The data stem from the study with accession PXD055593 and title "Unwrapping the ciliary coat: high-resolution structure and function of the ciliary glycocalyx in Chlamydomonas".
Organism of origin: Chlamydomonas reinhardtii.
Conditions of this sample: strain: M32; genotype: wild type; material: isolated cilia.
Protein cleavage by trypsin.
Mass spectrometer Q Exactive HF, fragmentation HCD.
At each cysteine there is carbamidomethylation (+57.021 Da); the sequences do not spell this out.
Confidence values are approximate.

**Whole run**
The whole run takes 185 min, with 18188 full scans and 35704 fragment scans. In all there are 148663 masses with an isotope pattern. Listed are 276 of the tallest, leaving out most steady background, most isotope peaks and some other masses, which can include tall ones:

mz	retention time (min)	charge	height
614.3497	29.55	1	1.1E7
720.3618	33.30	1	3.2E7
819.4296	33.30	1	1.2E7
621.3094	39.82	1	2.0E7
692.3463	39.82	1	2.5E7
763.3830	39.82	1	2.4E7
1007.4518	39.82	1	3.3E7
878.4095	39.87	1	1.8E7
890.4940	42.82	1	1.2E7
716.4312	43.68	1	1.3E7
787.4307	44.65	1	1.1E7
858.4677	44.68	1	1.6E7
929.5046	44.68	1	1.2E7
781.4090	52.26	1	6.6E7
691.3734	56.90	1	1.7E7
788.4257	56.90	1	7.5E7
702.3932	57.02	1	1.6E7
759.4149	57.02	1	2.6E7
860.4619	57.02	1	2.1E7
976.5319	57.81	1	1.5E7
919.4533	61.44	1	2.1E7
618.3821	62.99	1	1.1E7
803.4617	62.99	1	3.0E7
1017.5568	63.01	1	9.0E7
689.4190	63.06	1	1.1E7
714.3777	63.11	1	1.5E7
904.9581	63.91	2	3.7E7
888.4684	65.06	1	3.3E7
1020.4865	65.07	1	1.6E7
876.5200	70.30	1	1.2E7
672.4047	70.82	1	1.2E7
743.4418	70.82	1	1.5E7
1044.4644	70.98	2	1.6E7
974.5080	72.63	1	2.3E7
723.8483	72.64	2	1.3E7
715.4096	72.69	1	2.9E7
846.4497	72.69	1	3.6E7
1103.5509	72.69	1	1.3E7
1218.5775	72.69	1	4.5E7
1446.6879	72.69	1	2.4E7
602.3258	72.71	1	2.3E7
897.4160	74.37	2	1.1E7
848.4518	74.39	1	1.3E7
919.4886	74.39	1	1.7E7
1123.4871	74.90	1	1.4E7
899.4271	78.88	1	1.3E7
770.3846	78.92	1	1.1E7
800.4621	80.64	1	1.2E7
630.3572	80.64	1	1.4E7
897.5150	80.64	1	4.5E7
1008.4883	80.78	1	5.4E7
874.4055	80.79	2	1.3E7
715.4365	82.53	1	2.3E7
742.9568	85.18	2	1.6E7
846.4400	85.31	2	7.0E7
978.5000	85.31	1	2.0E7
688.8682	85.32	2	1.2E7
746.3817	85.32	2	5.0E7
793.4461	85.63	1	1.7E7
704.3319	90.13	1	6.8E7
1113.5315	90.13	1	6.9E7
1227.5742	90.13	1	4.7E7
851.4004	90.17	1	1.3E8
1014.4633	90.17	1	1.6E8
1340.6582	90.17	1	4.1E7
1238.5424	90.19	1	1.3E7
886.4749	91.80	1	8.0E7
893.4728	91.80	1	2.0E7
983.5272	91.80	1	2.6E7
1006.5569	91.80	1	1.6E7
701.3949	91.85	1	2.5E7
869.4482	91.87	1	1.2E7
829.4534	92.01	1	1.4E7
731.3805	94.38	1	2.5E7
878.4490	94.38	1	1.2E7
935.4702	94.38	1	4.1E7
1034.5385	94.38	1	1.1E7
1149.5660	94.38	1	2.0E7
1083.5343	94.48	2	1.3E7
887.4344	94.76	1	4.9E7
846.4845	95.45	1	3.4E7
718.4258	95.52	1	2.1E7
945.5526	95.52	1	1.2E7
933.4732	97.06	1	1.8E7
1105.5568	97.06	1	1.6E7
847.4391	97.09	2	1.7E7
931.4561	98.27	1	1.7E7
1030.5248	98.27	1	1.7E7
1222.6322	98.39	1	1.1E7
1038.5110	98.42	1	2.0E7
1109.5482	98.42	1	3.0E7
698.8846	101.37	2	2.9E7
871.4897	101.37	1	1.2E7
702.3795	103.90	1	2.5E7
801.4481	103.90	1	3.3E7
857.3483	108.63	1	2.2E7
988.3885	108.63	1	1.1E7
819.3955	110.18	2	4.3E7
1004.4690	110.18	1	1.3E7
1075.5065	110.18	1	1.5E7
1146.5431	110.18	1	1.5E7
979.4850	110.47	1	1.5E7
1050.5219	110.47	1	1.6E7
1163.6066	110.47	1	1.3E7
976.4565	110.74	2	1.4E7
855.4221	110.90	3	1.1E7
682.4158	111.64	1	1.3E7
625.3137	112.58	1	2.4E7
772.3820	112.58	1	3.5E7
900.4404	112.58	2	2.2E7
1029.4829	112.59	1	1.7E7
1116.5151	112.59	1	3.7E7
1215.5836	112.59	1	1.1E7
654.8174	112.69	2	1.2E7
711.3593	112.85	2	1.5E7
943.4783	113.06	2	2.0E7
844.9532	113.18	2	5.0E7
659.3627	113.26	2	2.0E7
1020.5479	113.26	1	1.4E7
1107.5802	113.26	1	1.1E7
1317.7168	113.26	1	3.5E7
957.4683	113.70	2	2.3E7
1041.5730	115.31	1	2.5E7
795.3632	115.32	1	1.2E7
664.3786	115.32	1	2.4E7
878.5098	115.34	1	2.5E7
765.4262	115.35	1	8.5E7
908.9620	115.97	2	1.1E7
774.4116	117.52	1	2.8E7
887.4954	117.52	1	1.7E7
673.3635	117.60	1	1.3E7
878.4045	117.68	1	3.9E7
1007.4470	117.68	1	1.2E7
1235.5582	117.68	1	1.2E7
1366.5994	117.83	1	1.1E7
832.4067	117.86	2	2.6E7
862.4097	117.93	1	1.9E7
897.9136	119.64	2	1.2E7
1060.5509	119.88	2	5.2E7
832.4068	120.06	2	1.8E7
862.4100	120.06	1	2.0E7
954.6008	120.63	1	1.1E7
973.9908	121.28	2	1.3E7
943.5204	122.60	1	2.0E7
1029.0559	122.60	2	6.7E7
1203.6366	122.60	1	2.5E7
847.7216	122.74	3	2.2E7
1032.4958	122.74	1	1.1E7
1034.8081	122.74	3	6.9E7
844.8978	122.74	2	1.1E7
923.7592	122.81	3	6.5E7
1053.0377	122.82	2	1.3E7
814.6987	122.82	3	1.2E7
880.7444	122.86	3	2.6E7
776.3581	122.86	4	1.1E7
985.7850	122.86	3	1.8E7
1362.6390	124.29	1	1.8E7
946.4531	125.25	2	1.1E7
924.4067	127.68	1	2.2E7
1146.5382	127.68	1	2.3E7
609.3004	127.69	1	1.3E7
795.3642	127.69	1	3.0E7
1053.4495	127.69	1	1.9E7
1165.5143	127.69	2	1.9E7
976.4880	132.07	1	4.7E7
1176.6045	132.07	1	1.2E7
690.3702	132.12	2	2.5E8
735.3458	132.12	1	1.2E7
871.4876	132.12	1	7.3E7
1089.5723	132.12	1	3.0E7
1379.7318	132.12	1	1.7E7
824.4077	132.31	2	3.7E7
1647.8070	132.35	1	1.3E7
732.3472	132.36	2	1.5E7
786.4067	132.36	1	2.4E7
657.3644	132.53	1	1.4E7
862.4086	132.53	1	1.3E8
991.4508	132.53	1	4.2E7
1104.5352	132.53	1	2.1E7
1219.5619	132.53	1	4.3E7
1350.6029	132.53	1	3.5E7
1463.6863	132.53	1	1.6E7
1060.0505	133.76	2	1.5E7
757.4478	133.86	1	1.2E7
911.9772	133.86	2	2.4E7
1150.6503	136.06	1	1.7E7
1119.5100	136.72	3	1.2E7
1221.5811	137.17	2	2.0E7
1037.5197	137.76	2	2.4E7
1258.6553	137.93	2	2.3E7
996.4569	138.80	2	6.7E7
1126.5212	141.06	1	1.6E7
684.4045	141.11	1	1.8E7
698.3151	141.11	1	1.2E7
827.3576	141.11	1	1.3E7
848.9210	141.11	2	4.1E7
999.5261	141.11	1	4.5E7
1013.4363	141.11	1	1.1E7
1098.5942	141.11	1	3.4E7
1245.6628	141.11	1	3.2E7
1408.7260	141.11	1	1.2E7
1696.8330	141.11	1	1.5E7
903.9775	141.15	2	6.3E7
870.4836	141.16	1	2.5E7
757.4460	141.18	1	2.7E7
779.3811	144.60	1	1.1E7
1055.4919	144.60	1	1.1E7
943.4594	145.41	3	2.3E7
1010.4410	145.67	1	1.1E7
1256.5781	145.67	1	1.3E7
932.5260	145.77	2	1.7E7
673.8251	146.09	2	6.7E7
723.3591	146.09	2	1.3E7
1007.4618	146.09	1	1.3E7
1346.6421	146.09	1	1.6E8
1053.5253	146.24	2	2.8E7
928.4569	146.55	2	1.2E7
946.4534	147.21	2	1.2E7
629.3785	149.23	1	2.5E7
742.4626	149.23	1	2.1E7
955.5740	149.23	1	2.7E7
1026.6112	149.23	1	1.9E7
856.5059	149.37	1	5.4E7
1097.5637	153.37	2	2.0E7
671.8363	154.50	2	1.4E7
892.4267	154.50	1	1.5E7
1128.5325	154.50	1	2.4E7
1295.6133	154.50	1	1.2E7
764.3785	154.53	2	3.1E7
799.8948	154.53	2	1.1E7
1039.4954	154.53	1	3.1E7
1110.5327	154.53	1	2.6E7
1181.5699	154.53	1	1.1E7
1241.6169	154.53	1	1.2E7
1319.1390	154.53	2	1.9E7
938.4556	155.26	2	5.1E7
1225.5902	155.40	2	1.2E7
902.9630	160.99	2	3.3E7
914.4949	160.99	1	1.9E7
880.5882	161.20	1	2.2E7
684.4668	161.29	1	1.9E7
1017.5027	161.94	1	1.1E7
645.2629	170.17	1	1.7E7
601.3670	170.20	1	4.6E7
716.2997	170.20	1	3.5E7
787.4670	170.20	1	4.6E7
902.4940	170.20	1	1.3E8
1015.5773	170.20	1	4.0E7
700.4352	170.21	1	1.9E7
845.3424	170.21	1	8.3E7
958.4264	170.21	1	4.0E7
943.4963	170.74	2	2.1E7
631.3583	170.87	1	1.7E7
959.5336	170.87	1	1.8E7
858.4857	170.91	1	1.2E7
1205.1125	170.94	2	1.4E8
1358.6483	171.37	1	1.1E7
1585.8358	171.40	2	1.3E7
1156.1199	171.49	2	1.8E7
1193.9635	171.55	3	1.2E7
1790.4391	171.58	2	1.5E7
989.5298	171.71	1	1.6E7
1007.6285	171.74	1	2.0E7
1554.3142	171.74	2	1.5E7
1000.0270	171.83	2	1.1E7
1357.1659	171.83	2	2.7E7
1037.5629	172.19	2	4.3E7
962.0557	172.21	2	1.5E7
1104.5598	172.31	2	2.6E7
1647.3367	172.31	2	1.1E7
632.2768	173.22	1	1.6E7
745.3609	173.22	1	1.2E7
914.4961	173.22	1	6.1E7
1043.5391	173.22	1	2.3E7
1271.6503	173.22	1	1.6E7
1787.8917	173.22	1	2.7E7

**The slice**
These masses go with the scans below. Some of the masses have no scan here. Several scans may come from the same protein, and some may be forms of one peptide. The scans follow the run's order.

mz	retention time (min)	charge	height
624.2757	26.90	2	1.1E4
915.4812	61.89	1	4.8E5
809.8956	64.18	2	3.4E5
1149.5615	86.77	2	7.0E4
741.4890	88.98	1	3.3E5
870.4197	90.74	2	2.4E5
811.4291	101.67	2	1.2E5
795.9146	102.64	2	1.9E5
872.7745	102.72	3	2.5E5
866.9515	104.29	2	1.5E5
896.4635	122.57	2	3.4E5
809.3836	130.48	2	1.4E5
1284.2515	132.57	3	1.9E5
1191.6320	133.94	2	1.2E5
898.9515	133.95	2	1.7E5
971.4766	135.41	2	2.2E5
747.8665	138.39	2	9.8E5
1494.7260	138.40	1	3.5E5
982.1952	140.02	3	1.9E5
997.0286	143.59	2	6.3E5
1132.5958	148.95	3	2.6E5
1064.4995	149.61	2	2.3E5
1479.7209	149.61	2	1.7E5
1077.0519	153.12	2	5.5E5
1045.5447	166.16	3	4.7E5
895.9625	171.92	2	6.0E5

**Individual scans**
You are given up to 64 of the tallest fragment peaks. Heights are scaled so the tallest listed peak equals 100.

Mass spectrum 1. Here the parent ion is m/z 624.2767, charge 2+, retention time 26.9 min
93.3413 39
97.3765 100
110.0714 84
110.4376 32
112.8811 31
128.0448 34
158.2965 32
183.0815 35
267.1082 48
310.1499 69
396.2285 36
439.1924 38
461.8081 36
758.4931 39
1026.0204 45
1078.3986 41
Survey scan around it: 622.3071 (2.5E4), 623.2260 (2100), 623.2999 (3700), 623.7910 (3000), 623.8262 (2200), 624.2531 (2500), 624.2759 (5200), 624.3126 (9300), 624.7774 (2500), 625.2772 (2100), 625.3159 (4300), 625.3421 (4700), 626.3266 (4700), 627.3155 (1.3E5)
Ranked matches: unidentified

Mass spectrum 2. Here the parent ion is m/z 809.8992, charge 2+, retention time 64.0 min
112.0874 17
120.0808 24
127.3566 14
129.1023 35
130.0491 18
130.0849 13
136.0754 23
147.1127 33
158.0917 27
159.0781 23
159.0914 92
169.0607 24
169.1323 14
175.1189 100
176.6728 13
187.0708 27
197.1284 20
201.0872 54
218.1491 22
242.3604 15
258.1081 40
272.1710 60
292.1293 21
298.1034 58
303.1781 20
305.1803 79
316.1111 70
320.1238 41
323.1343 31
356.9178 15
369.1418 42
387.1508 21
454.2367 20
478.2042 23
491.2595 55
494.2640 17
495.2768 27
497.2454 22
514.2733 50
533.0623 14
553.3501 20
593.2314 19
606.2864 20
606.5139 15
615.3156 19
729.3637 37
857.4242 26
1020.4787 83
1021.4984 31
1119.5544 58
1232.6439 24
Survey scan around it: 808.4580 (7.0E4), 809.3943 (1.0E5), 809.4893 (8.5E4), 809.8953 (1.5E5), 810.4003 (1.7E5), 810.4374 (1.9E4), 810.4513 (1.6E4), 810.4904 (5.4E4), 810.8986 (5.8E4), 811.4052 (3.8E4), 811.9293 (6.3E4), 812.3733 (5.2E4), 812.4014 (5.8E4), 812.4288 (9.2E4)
Ranked matches:
  EGEAIVYQNTPGGQR, probability 99%
Marked peaks:
* 175.12 = y_1
* 1020.48 = y_9
* 316.11 = b_3
* 298.10 = b_3-H2O
* 1119.55 = y_10
* 201.09 = int. EA
* 514.27 = y_5
* 369.14 = b_4-H2O
* 258.11 = int. GEA
* 729.36 = y_7
* 158.09 = y_1-NH3
* 187.07 = b_2
* 857.42 = y_8
* 169.06 = b_2-H2O
* 1232.64 = y_11
* 136.08 = Imm-Y
* 159.08 = a_2
* 497.25 = y_5-NH3
* 292.13 = int. YQ
* 387.15 = b_4
* 303.18 = y_2
* 615.32 = y_6
* 112.09 = Imm-R-NH3

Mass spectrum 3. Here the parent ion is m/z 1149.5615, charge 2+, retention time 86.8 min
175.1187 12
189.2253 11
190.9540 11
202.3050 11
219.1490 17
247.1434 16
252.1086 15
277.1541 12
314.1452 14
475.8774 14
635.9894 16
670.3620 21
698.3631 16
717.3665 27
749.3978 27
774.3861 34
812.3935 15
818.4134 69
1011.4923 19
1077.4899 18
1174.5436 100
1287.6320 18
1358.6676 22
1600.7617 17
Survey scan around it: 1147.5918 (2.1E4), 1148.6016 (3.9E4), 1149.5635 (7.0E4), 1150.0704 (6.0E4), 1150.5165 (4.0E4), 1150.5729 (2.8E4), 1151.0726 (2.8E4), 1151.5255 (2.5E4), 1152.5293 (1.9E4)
Ranked matches:
  FVSNLHNQAIPSGDTPGPGAYR, probability 90%
Marked peaks:
* 1174.54 = y_12
* 818.41 = y_8
* 717.37 = y_7
* 1358.67 = y_14
* 670.36 = a_6
* 1011.49 = b_9
* 1077.49 = y_11
* 1287.63 = y_13
* 1600.76 = y_16
* 219.15 = a_2
* 698.36 = b_6
* 247.14 = b_2
* 252.11 = int. HN
* 812.39 = b_7
* 314.15 = int. NQA
* 175.12 = y_1

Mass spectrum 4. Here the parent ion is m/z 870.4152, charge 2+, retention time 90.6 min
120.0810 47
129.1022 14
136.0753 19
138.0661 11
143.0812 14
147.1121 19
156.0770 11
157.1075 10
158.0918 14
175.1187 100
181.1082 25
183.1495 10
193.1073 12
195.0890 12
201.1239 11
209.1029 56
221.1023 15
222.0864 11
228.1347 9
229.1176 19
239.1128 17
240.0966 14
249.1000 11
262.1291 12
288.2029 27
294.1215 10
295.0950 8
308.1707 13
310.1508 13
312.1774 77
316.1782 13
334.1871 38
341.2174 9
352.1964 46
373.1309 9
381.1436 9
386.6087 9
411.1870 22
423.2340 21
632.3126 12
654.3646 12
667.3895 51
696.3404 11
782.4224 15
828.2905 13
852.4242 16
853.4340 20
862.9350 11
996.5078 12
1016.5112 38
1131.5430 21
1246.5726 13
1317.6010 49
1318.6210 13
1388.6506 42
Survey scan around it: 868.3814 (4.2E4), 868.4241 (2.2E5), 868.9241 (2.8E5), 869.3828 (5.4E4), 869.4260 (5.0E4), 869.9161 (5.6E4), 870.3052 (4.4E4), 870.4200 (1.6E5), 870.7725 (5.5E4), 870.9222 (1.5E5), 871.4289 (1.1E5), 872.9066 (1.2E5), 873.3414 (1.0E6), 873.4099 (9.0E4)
Ranked matches:
  LTHAADDYADILEHR, probability 90%
Marked peaks:
* 175.12 = y_1
* 312.18 = y_2
* 209.10 = int. HA
* 667.39 = y_5
* 1317.60 = y_11
* 352.20 = b_3
* 1388.65 = y_12
* 1016.51 = y_8
* 334.19 = b_3-H2O
* 181.11 = int. HA-CO
* 1131.54 = y_9
* 423.23 = b_4
* 229.12 = int. DI
* 136.08 = Imm-Y
* 239.11 = int. TH
* 782.42 = y_6
* 221.10 = int. TH-H2O
* 143.08 = int. AA
* 158.09 = y_1-NH3
* 1246.57 = y_10
* 310.15 = int. THA
* 201.12 = int. DI-CO
* 157.11 = y_1-H2O

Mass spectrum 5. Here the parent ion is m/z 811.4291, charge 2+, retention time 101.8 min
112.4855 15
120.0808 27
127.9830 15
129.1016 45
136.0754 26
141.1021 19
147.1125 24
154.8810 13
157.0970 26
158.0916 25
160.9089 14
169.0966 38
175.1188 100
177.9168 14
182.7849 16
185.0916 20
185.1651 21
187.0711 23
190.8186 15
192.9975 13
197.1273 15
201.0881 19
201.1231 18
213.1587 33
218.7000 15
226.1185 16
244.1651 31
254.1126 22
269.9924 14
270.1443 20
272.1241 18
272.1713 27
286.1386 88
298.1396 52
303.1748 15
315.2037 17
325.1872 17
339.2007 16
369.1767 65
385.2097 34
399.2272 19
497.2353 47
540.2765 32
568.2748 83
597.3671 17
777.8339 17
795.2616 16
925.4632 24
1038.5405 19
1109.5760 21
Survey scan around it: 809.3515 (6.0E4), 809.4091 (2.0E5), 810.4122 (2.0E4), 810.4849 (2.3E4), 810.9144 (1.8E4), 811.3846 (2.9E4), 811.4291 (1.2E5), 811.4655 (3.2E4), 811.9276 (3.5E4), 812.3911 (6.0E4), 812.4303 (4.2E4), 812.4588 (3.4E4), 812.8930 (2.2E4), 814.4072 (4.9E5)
Ranked matches:
  SPSLQALAACHTLPR, probability 99%
Marked peaks:
* 175.12 = y_1
* 385.21 = b_4
* 272.17 = y_2
* 157.10 = a_2
* 158.09 = y_1-NH3
* 925.46 = y_8
* 254.11 = b_3-H2O
* 1109.58 = y_10
* 185.09 = b_2
* 1038.54 = y_9
* 272.12 = b_3

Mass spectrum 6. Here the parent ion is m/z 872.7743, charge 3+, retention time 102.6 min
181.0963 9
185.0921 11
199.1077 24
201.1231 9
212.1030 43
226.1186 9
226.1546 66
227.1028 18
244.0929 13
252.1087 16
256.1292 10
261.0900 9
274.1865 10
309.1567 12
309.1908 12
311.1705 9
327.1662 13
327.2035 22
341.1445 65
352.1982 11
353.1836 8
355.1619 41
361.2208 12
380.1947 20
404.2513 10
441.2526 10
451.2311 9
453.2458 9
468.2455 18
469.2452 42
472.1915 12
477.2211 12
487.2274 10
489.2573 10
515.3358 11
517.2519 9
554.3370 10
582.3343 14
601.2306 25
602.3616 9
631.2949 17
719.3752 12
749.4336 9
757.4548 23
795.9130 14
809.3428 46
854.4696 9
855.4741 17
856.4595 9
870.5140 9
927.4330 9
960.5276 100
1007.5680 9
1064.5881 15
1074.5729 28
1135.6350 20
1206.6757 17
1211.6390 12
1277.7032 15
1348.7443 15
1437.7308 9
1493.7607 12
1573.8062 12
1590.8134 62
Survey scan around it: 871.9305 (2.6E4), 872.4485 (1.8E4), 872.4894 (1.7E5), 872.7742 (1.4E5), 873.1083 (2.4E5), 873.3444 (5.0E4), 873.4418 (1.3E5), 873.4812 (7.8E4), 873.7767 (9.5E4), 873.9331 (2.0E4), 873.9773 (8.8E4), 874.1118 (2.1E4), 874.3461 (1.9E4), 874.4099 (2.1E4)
Ranked matches:
  TPKPNEMEVPGPGAHNPNFGALSVR, probability 99%
Marked peaks:
* 960.53 = y_9
* 341.14 = int. PNE
* 1590.81 = y_16
* 212.10 = int. GPG
* 469.25 = int. KPNE
* 1074.57 = y_10
* 601.23 = int. PNEME
* 199.11 = b_2
* 327.20 = b_3
* 380.19 = int. PGPGA
* 795.91 = y_16++
* 477.22 = int. PGAHN
* 309.16 = int. PGPG
* 1211.64 = y_11
* 309.19 = b_3-H2O
* 361.22 = y_3
* 1573.81 = y_16-NH3
* 1493.76 = y_15
* 274.19 = y_2
* 487.23 = int. PNFGA
* 181.10 = b_2-H2O
* 749.43 = y_7
* 927.43 = b_8
* 602.36 = y_6
* 517.25 = int. PGPGAH
* 226.12 = int. PGA

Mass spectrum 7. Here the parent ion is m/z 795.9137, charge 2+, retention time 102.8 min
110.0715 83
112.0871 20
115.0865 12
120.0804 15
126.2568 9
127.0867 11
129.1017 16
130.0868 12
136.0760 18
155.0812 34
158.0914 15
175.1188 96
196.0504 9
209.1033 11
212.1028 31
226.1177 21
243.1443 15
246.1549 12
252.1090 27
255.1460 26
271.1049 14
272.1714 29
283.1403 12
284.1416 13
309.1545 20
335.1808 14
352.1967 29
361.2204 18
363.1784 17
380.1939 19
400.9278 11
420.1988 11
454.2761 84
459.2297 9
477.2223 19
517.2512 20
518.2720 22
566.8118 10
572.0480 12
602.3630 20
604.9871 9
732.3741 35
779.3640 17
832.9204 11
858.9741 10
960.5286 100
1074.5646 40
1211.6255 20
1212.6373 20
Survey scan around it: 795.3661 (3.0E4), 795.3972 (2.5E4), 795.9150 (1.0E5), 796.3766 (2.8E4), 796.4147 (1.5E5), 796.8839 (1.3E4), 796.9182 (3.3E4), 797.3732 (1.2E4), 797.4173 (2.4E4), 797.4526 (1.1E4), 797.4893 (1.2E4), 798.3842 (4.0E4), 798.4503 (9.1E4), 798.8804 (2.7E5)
Against scan 6, this peptide measures about 1025.49 Da lighter. Shared peaks include that scan's y_3, y_6, y_9, y_10 and y_11.
Ranked matches:
  PGPGAHNPNFGALSVR, probability 99%
Marked peaks:
* 960.53 = y_9
* 175.12 = y_1
* 110.07 = Imm-H
* 1074.56 = y_10
* 155.08 = b_2
* 212.10 = int. NP
* 352.20 = a_5
* 252.11 = int. HN
* 226.12 = int. PGA
* 517.25 = b_6
* 602.36 = y_6
* 1212.64 = y_11 isotope
* 1211.63 = y_11
* 309.15 = b_4
* 112.09 = Imm-R-NH3
* 477.22 = int. PGAHN
* 380.19 = b_5
* 361.22 = y_3
* 363.18 = int. PGAH
* 120.08 = Imm-F
* 158.09 = y_1-NH3
* 283.14 = int. GPGA
* 209.10 = int. AH
* 420.20 = int. AHNP
* 127.09 = a_2

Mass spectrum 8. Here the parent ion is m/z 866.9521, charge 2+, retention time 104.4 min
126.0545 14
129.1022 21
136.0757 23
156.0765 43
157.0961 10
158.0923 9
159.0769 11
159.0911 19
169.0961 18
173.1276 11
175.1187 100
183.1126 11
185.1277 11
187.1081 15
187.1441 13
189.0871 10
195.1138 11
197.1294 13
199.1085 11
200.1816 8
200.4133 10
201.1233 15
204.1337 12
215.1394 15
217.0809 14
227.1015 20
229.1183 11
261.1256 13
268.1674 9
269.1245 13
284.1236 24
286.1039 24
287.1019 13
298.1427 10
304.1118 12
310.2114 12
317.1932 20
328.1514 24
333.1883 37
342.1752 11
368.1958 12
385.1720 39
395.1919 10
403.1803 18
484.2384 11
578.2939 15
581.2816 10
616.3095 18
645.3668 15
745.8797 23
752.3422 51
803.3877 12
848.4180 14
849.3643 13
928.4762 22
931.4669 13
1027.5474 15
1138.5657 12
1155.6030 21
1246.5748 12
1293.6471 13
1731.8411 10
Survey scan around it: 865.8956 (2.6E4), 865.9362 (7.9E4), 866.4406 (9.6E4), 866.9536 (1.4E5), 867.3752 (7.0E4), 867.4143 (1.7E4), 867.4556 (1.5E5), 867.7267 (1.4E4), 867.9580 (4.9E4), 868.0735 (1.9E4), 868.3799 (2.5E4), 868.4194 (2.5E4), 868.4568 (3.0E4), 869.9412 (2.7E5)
Ranked matches:
  PETLHQVLAQPADASR, probability 99%
Marked peaks:
* 175.12 = y_1
* 333.19 = y_3
* 284.12 = int. PAD
* 328.15 = b_3
* 928.48 = y_9
* 1155.60 = y_11
* 227.10 = b_2
* 616.31 = y_6
* 578.29 = b_5
* 1027.55 = y_10
* 1138.57 = y_11-NH3
* 199.11 = a_2
* 158.09 = y_1-NH3

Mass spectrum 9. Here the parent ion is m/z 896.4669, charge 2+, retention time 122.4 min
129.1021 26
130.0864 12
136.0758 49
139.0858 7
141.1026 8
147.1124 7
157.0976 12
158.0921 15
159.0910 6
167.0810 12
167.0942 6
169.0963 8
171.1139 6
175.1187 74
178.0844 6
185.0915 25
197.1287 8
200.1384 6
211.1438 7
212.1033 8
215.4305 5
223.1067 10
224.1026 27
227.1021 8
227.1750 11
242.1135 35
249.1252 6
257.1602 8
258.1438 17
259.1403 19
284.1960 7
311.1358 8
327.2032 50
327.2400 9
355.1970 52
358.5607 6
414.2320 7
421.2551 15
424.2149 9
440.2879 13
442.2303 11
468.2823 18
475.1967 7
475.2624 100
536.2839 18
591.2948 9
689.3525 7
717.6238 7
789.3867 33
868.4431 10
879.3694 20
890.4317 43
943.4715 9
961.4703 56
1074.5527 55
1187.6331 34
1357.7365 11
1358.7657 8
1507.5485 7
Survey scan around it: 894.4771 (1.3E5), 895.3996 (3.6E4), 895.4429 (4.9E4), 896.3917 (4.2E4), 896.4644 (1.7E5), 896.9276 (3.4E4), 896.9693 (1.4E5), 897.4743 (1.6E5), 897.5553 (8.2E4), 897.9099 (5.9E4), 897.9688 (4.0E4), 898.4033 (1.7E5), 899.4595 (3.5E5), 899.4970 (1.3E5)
Ranked matches:
  YSPSGLLLATGAADGSGVR, probability 90%
Marked peaks:
* 475.26 = y_5
* 175.12 = y_1
* 961.47 = y_11
* 1074.55 = y_12
* 355.20 = int. PSGL
* 136.08 = Imm-Y
* 890.43 = y_10
* 242.11 = int. PSG
* 1187.63 = y_13
* 789.39 = y_9
* 224.10 = int. PSG-H2O
* 129.10 = int. GV-CO
* 185.09 = int. SP
* 468.28 = int. PSGLL
* 258.14 = int. SGL
* 158.09 = y_1-NH3
* 167.08 = int. SP-H2O
* 157.10 = int. GV
* 227.18 = int. LL
* 1357.74 = y_15
* 223.11 = a_2
* 257.16 = y_2-NH3
* 284.20 = int. GLL
* 171.11 = int. GL

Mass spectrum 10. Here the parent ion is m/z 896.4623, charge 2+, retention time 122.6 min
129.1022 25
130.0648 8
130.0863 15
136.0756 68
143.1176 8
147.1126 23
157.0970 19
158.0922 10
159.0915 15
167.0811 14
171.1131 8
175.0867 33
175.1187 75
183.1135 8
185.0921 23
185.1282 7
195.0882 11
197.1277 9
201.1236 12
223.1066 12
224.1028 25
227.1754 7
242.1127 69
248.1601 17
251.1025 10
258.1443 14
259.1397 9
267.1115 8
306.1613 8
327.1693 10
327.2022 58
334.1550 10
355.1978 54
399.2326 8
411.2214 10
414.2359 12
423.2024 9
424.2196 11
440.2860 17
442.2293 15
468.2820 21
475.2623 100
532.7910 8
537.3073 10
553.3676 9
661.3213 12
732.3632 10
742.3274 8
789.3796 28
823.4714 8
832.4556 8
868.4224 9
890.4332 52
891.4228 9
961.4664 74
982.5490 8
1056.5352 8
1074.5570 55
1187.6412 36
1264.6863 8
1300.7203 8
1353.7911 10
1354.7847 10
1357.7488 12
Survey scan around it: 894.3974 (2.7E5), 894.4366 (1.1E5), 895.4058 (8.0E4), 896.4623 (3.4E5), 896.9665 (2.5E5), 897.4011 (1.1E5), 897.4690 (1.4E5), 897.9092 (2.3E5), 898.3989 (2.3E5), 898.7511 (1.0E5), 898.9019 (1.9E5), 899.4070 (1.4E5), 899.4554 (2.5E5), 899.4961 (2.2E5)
The same precursor as scan 9 and at about the same time. Recurring here: scan 9's y_1, y_5, y_9, y_10, y_11, y_12, y_13 and y_15.
Ranked matches:
  YSPSGLLLATGAADGSGVR, probability 99%
Marked peaks:
* 475.26 = y_5
* 175.12 = y_1
* 961.47 = y_11
* 242.11 = int. PSG
* 136.08 = Imm-Y
* 1074.56 = y_12
* 355.20 = int. PSGL
* 890.43 = y_10
* 1187.64 = y_13
* 789.38 = y_9
* 129.10 = int. GV-CO
* 224.10 = int. PSG-H2O
* 185.09 = int. SP
* 468.28 = int. PSGLL
* 157.10 = int. GV
* 167.08 = int. SP-H2O
* 258.14 = int. SGL
* 661.32 = y_7
* 1357.75 = y_15
* 223.11 = a_2
* 158.09 = y_1-NH3
* 732.36 = y_8
* 251.10 = b_2
* 1300.72 = y_14
* 171.11 = int. GL
* 1056.54 = y_12-H2O
* 143.12 = int. GL-CO
* 185.13 = int. LA
* 227.18 = int. LL

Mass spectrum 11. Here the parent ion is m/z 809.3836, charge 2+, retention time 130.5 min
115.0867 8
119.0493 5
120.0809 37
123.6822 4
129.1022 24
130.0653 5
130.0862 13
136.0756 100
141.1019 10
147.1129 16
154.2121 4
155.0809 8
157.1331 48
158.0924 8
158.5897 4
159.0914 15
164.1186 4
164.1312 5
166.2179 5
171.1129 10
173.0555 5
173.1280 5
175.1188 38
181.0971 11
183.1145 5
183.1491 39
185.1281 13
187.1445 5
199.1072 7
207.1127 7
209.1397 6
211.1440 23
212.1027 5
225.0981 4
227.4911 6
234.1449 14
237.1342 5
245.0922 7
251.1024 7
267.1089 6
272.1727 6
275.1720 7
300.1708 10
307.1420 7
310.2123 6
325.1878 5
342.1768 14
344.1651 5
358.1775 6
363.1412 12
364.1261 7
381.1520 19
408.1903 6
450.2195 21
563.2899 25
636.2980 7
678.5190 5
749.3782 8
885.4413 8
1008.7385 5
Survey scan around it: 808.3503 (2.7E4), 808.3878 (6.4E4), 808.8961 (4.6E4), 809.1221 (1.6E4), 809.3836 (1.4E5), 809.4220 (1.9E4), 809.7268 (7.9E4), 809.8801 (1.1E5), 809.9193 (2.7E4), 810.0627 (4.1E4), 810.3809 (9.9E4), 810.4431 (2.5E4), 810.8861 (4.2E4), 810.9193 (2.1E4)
Ranked matches:
  ALYDDGSFLWSESK, probability 90%
Marked peaks:
* 136.08 = Imm-Y
* 157.13 = a_2
* 120.08 = Imm-F
* 129.10 = y_1-H2O
* 450.22 = y_4
* 147.11 = y_1
* 159.09 = Imm-W
* 234.14 = y_2
* 130.09 = y_1-NH3
* 185.13 = b_2
* 749.38 = y_6
* 636.30 = y_5

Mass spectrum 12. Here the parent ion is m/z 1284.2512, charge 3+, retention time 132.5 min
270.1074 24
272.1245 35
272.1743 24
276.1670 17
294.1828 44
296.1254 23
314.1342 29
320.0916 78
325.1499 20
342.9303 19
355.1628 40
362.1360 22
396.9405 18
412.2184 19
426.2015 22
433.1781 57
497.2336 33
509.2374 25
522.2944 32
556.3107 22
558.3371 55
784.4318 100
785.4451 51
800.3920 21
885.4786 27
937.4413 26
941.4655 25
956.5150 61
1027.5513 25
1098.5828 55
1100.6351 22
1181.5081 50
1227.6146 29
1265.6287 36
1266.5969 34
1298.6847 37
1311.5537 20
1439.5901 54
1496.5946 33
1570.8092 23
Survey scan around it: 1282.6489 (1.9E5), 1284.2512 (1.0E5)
Ranked matches:
  RPPAGAEEEEDEEGPDTAAADAAAEAAEAAATPEGAAALR as its M+2 isotope, probability 90%
Marked peaks:
* 784.43 = y_8
* 956.52 = y_10
* 558.34 = y_6
* 1098.58 = y_12
* 1439.59 = b_13
* 1181.51 = b_11
* 355.16 = int. PEGA
* 1298.68 = y_14
* 272.12 = int. AAE
* 497.23 = int. PEGAAA
* 1496.59 = b_14
* 314.13 = int. PDT
* 885.48 = y_9
* 937.44 = b_9
* 1027.55 = y_11
* 270.11 = int. GPD
* 296.13 = int. PDT-H2O
* 1311.55 = b_27++

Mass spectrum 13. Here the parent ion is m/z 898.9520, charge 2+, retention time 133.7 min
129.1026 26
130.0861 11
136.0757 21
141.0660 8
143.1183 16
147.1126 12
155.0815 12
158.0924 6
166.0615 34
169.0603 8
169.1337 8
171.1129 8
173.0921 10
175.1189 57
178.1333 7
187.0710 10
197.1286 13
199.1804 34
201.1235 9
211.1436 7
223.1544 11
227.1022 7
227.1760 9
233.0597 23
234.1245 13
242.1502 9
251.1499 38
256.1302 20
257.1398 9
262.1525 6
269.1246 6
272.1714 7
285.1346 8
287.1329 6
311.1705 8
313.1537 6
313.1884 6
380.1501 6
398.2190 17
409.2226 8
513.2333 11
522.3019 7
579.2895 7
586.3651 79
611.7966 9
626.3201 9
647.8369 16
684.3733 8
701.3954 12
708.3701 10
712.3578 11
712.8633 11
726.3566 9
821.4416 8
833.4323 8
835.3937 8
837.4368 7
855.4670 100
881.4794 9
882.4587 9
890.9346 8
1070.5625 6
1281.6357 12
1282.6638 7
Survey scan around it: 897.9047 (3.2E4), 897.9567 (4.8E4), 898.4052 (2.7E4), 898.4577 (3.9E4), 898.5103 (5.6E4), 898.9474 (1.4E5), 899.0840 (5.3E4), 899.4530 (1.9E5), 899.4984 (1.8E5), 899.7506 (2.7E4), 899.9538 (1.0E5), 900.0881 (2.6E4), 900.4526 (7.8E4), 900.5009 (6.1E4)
Ranked matches: unknown

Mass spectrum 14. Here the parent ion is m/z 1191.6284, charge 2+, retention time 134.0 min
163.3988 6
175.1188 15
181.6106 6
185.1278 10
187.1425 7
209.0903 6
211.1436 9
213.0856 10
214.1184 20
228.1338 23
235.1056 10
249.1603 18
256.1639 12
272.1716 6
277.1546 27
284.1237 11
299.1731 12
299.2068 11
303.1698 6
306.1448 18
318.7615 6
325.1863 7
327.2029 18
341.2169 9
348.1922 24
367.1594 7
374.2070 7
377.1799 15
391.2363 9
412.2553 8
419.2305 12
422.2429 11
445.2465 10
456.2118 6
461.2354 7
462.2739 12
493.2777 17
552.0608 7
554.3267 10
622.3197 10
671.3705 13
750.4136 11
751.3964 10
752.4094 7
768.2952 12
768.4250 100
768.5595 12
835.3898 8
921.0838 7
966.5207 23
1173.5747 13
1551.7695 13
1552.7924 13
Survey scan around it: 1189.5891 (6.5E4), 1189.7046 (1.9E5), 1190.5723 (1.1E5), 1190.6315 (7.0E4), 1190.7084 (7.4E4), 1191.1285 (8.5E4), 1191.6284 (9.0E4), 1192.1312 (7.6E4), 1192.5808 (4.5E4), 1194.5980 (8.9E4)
Ranked matches:
  LYAAALNIPDATAEPTPPLNAEK as its M+2 isotope, probability 70%
  LYAAALN(+0.98)IPDATAEPTPPLNAEK as its M+1 isotope, probability 20%
Marked peaks (best match):
* 768.43 = y_7
* 277.15 = b_2
* 348.19 = b_3
* 966.52 = y_9
* 214.12 = int. AAA
* 249.16 = a_2
* 306.14 = int. YAA
* 327.20 = int. AAAL
* 493.28 = int. PPLNA
* 377.18 = int. YAAA
* 671.37 = y_6
* 419.23 = b_4
* 256.16 = int. AAL
* 299.17 = int. ALN
* 422.24 = int. PPLN
* 284.12 = int. PDA
* 750.41 = y_7-H2O
* 751.40 = y_7-NH3
* 622.32 = int. PPLNAE
* 341.22 = int. LNI
* 391.24 = a_4
* 412.26 = int. ALNI
* 461.24 = y_4
* 325.19 = int. NIP
* 456.21 = int. PDATA

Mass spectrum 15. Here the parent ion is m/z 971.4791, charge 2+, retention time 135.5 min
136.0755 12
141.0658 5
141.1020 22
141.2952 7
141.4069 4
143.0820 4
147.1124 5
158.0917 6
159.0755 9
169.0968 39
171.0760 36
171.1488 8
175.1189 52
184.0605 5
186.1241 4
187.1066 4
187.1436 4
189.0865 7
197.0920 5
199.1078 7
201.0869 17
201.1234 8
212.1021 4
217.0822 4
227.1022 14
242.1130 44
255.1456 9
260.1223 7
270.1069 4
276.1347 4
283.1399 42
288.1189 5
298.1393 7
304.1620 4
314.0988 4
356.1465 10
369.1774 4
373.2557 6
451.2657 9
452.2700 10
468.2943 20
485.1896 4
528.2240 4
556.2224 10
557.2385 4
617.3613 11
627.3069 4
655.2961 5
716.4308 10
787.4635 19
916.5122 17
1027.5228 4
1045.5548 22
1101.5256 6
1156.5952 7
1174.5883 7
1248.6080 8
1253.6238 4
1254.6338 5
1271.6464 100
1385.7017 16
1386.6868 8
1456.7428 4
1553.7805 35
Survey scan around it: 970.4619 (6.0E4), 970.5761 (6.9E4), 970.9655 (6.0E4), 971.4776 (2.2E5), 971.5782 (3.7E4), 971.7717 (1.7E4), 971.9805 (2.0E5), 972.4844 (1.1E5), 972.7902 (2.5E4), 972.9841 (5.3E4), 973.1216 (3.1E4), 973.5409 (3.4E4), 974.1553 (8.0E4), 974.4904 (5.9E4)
Ranked matches:
  TSAEPANPEEEAVSLIER, probability 99%
Marked peaks:
* 1271.65 = y_11
* 175.12 = y_1
* 242.11 = b_3-H2O
* 283.14 = int. PAN
* 169.10 = int. PA
* 171.08 = b_2-H2O
* 1553.78 = y_14
* 1045.55 = y_9
* 141.10 = int. PA-CO
* 787.46 = y_7
* 916.51 = y_8
* 201.09 = int. AE
* 1385.70 = y_12
* 227.10 = int. EP
* 617.36 = y_5
* 716.43 = y_6
* 556.22 = int. PEEEA
* 356.15 = int. PEE
* 159.08 = int. SA
* 201.12 = int. SL
* 189.09 = b_2
* 199.11 = int. EP-CO
* 298.14 = int. AEP
* 260.12 = b_3
* 1174.59 = y_10
* 1156.60 = y_10-H2O
* 158.09 = y_1-NH3
* 141.07 = int. SA-H2O
* 288.12 = int. SAE
* 655.30 = int. PEEEAV
* 1254.63 = y_11-NH3
* 212.10 = int. NP
* 485.19 = int. PEEE
* 270.11 = int. SAE-H2O
* 1253.62 = y_11-H2O
* 1456.74 = y_13
* 369.18 = int. AEPA
* 187.11 = int. VS
* 304.16 = y_2

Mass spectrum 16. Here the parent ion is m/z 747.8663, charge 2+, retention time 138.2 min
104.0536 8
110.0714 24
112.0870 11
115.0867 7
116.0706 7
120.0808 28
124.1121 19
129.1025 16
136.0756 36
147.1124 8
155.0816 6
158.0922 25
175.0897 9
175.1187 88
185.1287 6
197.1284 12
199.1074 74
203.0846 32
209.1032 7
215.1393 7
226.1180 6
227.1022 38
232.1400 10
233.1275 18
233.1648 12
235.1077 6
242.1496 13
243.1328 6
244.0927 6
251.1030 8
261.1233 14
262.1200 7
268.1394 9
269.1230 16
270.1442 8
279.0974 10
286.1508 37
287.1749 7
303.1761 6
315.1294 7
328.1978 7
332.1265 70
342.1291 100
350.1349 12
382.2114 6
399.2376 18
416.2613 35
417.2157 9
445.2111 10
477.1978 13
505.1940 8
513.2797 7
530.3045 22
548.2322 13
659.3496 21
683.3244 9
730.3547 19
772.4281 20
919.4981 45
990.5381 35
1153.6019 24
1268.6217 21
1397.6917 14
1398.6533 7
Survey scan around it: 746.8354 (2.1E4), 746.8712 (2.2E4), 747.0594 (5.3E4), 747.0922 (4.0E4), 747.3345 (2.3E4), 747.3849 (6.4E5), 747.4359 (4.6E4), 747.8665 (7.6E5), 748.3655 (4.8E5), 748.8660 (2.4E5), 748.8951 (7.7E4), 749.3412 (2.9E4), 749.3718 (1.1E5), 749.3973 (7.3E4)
Ranked matches:
  PEDYAFIENALGR, probability 99%
Marked peaks:
* 342.13 = b_3
* 175.12 = y_1
* 199.11 = a_2
* 919.50 = y_8
* 227.10 = b_2
* 136.08 = Imm-Y
* 990.54 = y_9
* 416.26 = y_4
* 120.08 = Imm-F
* 158.09 = y_1-NH3
* 1153.60 = y_10
* 530.30 = y_5
* 659.35 = y_6
* 1268.62 = y_11
* 772.43 = y_7
* 399.24 = y_4-NH3
* 477.20 = a_4
* 242.15 = int. ALG
* 350.13 = int. DYA
* 112.09 = Imm-R-NH3
* 232.14 = y_2
* 279.10 = int. DY
* 505.19 = b_4
* 251.10 = int. DY-CO
* 315.13 = int. ENA
* 215.14 = int. IE-CO
* 328.20 = y_3-NH3
* 513.28 = y_5-NH3
* 235.11 = int. YA
* 244.09 = int. EN
* 185.13 = int. AL
* 243.13 = int. IE

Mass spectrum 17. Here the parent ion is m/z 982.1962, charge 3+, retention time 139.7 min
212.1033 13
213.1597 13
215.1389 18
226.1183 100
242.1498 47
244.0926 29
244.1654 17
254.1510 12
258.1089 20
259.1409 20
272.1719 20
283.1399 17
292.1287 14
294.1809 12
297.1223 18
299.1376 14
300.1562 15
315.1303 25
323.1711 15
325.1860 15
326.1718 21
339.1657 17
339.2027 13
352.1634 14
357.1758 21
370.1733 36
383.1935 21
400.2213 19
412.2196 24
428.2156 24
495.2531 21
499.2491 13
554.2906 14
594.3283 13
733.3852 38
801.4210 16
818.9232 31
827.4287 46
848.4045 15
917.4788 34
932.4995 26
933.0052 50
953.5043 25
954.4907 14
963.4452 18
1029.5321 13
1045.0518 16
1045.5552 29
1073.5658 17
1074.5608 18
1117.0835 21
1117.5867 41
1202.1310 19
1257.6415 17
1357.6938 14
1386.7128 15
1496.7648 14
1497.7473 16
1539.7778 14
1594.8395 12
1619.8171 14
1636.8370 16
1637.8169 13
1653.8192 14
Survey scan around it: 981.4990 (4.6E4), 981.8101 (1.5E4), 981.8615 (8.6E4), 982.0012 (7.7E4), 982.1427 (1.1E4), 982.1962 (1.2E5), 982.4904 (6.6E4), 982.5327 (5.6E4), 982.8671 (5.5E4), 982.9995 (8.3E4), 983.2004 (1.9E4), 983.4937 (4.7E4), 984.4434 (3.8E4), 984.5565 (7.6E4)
Ranked matches:
  ADAGLLAVSGPQPLPPGAVIRDDEATISGR as its M+1 isotope, probability 90%
Marked peaks:
* 226.12 = int. PGA
* 933.01 = y_18++ isotope
* 242.15 = int. AGL
* 827.43 = y_16++
* 1117.59 = y_22++ isotope
* 733.39 = y_7
* 370.17 = int. SGPQ
* 818.92 = y_16-NH3++
* 244.09 = int. DAG
* 1045.56 = y_20++ isotope
* 932.50 = y_18++
* 315.13 = b_4
* 428.22 = b_5
* 357.18 = int. DAGL
* 1117.08 = y_22++
* 258.11 = b_3
* 1202.13 = y_24++
* 400.22 = a_5
* 963.45 = y_9
* 297.12 = b_4-H2O
* 1073.57 = y_21++
* 283.14 = int. GPQ
* 1636.84 = y_16-NH3
* 1045.05 = y_20++
* 325.19 = int. PGAV
* 848.40 = y_8
* 323.17 = int. PQP
* 1539.78 = y_15-NH3
* 339.20 = int. QPL
* 594.33 = b_7-H2O
* 1594.84 = b_18-H2O

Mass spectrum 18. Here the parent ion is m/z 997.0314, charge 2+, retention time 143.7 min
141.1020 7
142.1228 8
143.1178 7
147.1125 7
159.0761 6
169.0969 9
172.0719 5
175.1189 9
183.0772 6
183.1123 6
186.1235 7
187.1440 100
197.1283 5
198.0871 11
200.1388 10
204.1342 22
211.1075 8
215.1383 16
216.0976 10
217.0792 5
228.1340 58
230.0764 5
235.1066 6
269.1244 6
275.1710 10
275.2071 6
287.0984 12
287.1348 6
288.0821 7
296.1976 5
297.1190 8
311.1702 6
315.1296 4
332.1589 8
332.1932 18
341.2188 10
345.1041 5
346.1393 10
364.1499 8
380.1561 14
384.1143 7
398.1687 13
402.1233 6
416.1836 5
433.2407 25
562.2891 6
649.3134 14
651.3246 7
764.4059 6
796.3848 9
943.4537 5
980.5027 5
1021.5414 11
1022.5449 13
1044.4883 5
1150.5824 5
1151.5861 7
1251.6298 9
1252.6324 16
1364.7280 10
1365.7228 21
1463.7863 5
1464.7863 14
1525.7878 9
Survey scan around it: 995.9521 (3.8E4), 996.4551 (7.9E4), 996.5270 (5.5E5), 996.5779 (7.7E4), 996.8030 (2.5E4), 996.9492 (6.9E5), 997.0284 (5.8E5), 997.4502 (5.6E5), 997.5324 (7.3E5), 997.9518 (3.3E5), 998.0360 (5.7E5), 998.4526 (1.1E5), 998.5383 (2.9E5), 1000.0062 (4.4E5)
Ranked matches:
  EANTLVLTEGTVLGGGAFSR as its M+1 isotope, probability 90%
Marked peaks:
* 1365.72 = y_14 isotope
* 1252.63 = y_13 isotope
* 1464.79 = y_15 isotope
* 1022.54 = y_11 isotope
* 398.17 = b_4-H2O
* 1021.54 = y_11
* 1364.73 = y_14
* 175.12 = y_1
* 1251.63 = y_13
* 297.12 = b_3-H2O
* 1151.59 = y_12 isotope
* 651.32 = y_7
* 183.08 = b_2-H2O
* 287.13 = a_3
* 764.41 = y_8
* 416.18 = b_4
* 1150.58 = y_12
* 1463.79 = y_15
* 315.13 = b_3

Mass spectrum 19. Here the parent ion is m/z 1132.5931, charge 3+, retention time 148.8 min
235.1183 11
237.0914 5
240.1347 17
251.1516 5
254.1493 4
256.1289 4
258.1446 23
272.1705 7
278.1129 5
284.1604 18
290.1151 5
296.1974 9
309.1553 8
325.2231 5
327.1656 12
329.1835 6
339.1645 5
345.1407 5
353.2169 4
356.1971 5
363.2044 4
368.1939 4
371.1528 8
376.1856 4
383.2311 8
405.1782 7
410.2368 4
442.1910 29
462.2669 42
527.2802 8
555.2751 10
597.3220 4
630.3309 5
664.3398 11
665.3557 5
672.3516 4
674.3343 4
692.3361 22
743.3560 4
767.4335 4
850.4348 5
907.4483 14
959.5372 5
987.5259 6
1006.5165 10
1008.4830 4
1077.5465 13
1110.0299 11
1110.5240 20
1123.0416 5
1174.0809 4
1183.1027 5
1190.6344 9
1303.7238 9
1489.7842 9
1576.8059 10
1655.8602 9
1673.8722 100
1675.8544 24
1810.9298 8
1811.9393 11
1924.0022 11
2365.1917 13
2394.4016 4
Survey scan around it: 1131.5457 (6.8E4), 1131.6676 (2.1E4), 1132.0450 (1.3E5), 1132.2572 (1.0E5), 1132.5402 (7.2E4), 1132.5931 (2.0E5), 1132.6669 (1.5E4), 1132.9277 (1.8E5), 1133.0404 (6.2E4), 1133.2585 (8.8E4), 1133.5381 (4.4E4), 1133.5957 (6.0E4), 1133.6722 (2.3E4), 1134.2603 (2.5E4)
Ranked matches:
  VGTLGGYSPVVPTQDLHPSGELLAVGSSVDSTVR as its M+1 isotope, probability 90%
Marked peaks:
* 1673.87 = y_17
* 462.27 = y_4
* 442.19 = int. PTQD
* 258.14 = b_3
* 692.34 = int. PTQDLH
* 284.16 = int. SPV
* 240.13 = b_3-H2O
* 907.45 = y_9
* 1077.55 = y_11
* 2365.19 = y_23
* 327.17 = int. PTQ
* 1924.00 = y_19
* 235.12 = int. HP
* 1811.94 = y_18 isotope
* 555.28 = int. PTQDL
* 1576.81 = y_16
* 1006.52 = y_10
* 1655.86 = y_17-H2O
* 296.20 = int. PVV
* 1489.78 = y_15
* 1303.72 = y_13
* 1190.63 = y_12
* 1810.93 = y_18
* 383.23 = int. SPVV
* 309.16 = int. PTQ-H2O
* 371.15 = int. PSGE
* 405.18 = int. GYSP
* 329.18 = int. GTLG
* 278.11 = int. GGY
* 1183.10 = y_23++
* 850.43 = y_8
* 345.14 = int. TQD
* 251.15 = int. LH
* 630.33 = b_7-H2O
* 597.32 = int. PSGELL
* 353.22 = b_4-H2O
* 410.24 = b_5-H2O

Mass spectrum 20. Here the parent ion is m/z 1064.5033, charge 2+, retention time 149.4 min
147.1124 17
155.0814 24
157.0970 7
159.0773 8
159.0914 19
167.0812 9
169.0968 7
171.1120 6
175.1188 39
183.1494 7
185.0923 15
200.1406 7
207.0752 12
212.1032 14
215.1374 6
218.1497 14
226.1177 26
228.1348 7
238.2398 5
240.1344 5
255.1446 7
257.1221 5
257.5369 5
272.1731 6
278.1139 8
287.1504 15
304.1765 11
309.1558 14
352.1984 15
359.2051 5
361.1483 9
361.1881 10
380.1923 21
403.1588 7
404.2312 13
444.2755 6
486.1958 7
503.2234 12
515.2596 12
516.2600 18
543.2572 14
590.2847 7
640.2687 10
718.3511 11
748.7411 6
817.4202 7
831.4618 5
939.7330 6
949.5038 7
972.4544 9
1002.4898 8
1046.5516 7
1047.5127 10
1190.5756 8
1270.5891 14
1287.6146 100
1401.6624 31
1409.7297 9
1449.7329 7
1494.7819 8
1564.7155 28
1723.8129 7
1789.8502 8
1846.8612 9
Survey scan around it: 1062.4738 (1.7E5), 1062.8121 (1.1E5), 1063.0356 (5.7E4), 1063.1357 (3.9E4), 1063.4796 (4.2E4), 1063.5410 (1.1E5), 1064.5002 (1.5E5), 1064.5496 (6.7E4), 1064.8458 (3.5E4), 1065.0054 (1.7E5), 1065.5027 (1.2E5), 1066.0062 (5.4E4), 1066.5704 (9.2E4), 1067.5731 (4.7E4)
Ranked matches:
  PSPGPGAYNPGMNAVQQASER, probability 99%
Marked peaks:
* 1287.61 = y_12
* 175.12 = y_1
* 1401.66 = y_13
* 1564.72 = y_14
* 226.12 = int. PGA
* 380.19 = int. PGPGA
* 185.09 = b_2
* 543.26 = int. PGPGAY
* 212.10 = int. GPG
* 309.16 = int. PGPG
* 1270.59 = y_12-NH3
* 503.22 = int. PGAYN
* 718.35 = y_6
* 1846.86 = y_18
* 167.08 = b_2-H2O
* 972.45 = y_19++
* 1002.49 = y_9
* 1789.85 = y_17
* 1190.58 = y_11
* 157.10 = a_2
* 817.42 = y_7
* 590.28 = y_5

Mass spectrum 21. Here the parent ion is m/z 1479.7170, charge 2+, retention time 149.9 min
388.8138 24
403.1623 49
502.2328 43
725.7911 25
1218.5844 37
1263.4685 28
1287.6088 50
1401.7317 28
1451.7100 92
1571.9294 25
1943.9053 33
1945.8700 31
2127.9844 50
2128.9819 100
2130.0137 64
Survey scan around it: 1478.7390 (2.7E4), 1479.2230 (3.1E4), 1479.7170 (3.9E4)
Ranked matches:
  TDWVILTPSPGPGAYNPGMNAVQQASER as its M+2 isotope, probability 55%
Marked peaks:
* 2128.98 = y_21 isotope
* 2127.98 = y_21
* 1287.61 = y_12
* 403.16 = b_3
* 502.23 = b_4
* 1943.91 = y_19

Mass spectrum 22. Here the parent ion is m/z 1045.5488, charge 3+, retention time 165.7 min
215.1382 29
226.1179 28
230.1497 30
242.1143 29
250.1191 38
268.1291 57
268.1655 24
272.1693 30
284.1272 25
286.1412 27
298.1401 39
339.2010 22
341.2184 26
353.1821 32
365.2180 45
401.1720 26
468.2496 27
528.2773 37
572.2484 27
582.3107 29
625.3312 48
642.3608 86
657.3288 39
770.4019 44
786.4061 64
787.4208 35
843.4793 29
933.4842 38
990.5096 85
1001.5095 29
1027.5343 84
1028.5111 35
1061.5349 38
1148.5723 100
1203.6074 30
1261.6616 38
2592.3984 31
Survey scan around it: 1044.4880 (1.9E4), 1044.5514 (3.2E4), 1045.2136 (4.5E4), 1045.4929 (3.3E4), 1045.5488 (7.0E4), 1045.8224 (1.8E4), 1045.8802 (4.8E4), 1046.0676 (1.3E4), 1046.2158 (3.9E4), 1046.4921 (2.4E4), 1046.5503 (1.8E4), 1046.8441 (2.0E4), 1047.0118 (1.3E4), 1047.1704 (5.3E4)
Ranked matches:
  ESTTKPGPIYELPSTLSAISAGFGSPPTTAR as its M+1 isotope, probability 90%
Marked peaks:
* 1148.57 = y_12
* 642.36 = y_6
* 990.51 = y_10
* 786.41 = y_8
* 268.13 = int. PST-H2O
* 625.33 = y_6-NH3
* 365.22 = int. PGPI
* 657.33 = int. PGPIYE
* 1261.66 = y_13
* 1061.53 = y_11
* 933.48 = y_9
* 528.28 = y_5-NH3
* 1028.51 = b_20-NH3++
* 1203.61 = b_11
* 230.15 = int. TK
* 242.11 = int. GSP
* 215.14 = int. TL
* 468.25 = int. PPTTA
* 286.14 = int. PST
* 401.17 = b_4-H2O
* 268.17 = int. GPI

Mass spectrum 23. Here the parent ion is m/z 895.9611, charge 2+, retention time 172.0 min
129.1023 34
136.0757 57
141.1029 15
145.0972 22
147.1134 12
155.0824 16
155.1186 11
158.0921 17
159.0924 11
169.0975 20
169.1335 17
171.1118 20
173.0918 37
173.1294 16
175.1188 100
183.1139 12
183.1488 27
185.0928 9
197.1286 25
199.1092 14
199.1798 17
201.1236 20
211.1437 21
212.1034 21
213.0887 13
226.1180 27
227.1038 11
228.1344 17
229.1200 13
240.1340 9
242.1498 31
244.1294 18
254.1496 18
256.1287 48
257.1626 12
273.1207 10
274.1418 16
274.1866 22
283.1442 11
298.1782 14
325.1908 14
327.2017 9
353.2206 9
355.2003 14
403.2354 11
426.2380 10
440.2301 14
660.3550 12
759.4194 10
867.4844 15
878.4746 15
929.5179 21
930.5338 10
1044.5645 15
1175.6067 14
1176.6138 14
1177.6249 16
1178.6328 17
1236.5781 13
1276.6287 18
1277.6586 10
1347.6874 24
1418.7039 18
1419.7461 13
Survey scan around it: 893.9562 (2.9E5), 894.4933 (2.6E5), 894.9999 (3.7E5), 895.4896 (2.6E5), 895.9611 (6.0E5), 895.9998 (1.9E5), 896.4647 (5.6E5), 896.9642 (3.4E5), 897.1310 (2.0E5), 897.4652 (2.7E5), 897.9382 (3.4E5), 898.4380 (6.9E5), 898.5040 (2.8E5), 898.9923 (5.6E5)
Ranked matches:
  TATVAATMDAVVWALDR, probability 99%
Marked peaks:
* 175.12 = y_1
* 256.13 = b_3-H2O
* 173.09 = b_2
* 242.15 = int. VAA
* 226.12 = int. AAT-H2O
* 1347.69 = y_12
* 145.10 = a_2
* 929.52 = y_8
* 1276.63 = y_11
* 244.13 = int. AAT
* 1418.70 = y_13
* 158.09 = y_1-NH3
* 1178.63 = y_10 3rd isotope
* 155.08 = b_2-H2O
* 1177.62 = y_10 2nd isotope
* 274.14 = b_3
* 1044.56 = y_9
* 1176.61 = y_10 isotope
* 355.20 = b_4-H2O
* 1175.61 = y_10
* 660.36 = y_5
* 403.24 = y_3
* 159.09 = Imm-W
* 759.42 = y_6
* 273.12 = y_2-NH3
* 426.24 = b_5-H2O

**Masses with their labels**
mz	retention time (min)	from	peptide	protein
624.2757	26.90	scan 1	unknown	-
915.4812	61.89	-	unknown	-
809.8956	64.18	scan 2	EGEAIVYQNTPGGQR	CL-PK2
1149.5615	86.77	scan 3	FVSNLHNQAIPSGDTPGPGAYR	Uncharacterized protein (A0A2K3D5A7)
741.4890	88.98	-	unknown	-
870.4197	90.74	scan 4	LTHAADDYADILEHR	Fibronectin type-III domain-containing protein (A0A2K3DI75)
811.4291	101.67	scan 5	SPSLQALAACHTLPR	CFAP46
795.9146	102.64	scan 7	PGPGAHNPNFGALSVR	Uncharacterized protein (A0A2K3D5A7)
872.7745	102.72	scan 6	TPKPNEMEVPGPGAHNPNFGALSVR	Uncharacterized protein (A0A2K3D5A7)
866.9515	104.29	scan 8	PETLHQVLAQPADASR	CFAP46
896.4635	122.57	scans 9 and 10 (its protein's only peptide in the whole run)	YSPSGLLLATGAADGSGVR	Uncharacterized protein (A0A2K3DR91) (rests on one peptide)
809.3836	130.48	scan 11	ALYDDGSFLWSESK	Fibronectin type-III domain-containing protein (A0A2K3DI75)
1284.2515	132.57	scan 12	RPPAGAEEEEDEEGPDTAAADAAAEAAEAAATPEGAAALR as its M+2 isotope	CFAP46
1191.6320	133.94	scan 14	LYAAALNIPDATAEPTPPLNAEK as its M+2 isotope (uncertain)	CFAP46
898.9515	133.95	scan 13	unknown	-
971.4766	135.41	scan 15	TSAEPANPEEEAVSLIER	CFAP46
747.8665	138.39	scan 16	PEDYAFIENALGR	CL-PK2
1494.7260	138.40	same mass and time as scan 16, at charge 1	PEDYAFIENALGR	CL-PK2
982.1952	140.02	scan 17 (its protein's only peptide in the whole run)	ADAGLLAVSGPQPLPPGAVIRDDEATISGR as its M+1 isotope	Uncharacterized protein (A0A2K3DR91) (rests on one peptide)
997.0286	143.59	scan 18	EANTLVLTEGTVLGGGAFSR as its M+1 isotope	CL-PK2
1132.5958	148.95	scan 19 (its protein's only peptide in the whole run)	VGTLGGYSPVVPTQDLHPSGELLAVGSSVDSTVR as its M+1 isotope	Uncharacterized protein (A0A2K3DR91) (rests on one peptide)
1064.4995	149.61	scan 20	PSPGPGAYNPGMNAVQQASER	Uncharacterized protein (A0A2K3D5A7)
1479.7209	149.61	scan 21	TDWVILTPSPGPGAYNPGMNAVQQASER as its M+2 isotope (uncertain)	Uncharacterized protein (A0A2K3D5A7), if the peptide is right
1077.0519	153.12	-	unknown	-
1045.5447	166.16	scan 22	ESTTKPGPIYELPSTLSAISAGFGSPPTTAR as its M+1 isotope	Uncharacterized protein (A0A2K3D5A7)
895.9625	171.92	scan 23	TATVAATMDAVVWALDR	CL-PK2

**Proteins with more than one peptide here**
- Scans 2, 16, 18 and 23: 4 peptides of cGMP-dependent protein kinase (CL-PK2, Q9FXQ0). These scans cover residues 42-54, 139-155, 224-238 and 368-387 of its 718 residues.
- Scans 3, 6, 7, 20 and 22: 5 peptides of Uncharacterized protein (CHLRE_12g538050v5, A0A2K3D5A7). These scans cover residues 30-50, 65-86, 113-143 and 309-333 of its 542 residues. Scan 21 may belong here too.
- Scans 4 and 11: 2 peptides of Fibronectin type-III domain-containing protein (CHLRE_08g383101v5, A0A2K3DI75). These scans cover residues 64-78 and 143-156 of its 162 residues.
- Scans 5, 8, 12, 14 and 15: 5 peptides of Cilia- and flagella-associated protein 46 (CFAP46, A8ICS9). These scans cover residues 4-19, 542-559, 2082-2121, 2268-2290 and 2498-2512 of its 2784 residues.
- Scans 9, 10, 17 and 19: 3 peptides of Uncharacterized protein (CHLRE_06g305251v5, A0A2K3DR91). These scans cover residues 916-949, 1219-1248 and 1594-1612 of its 1808 residues.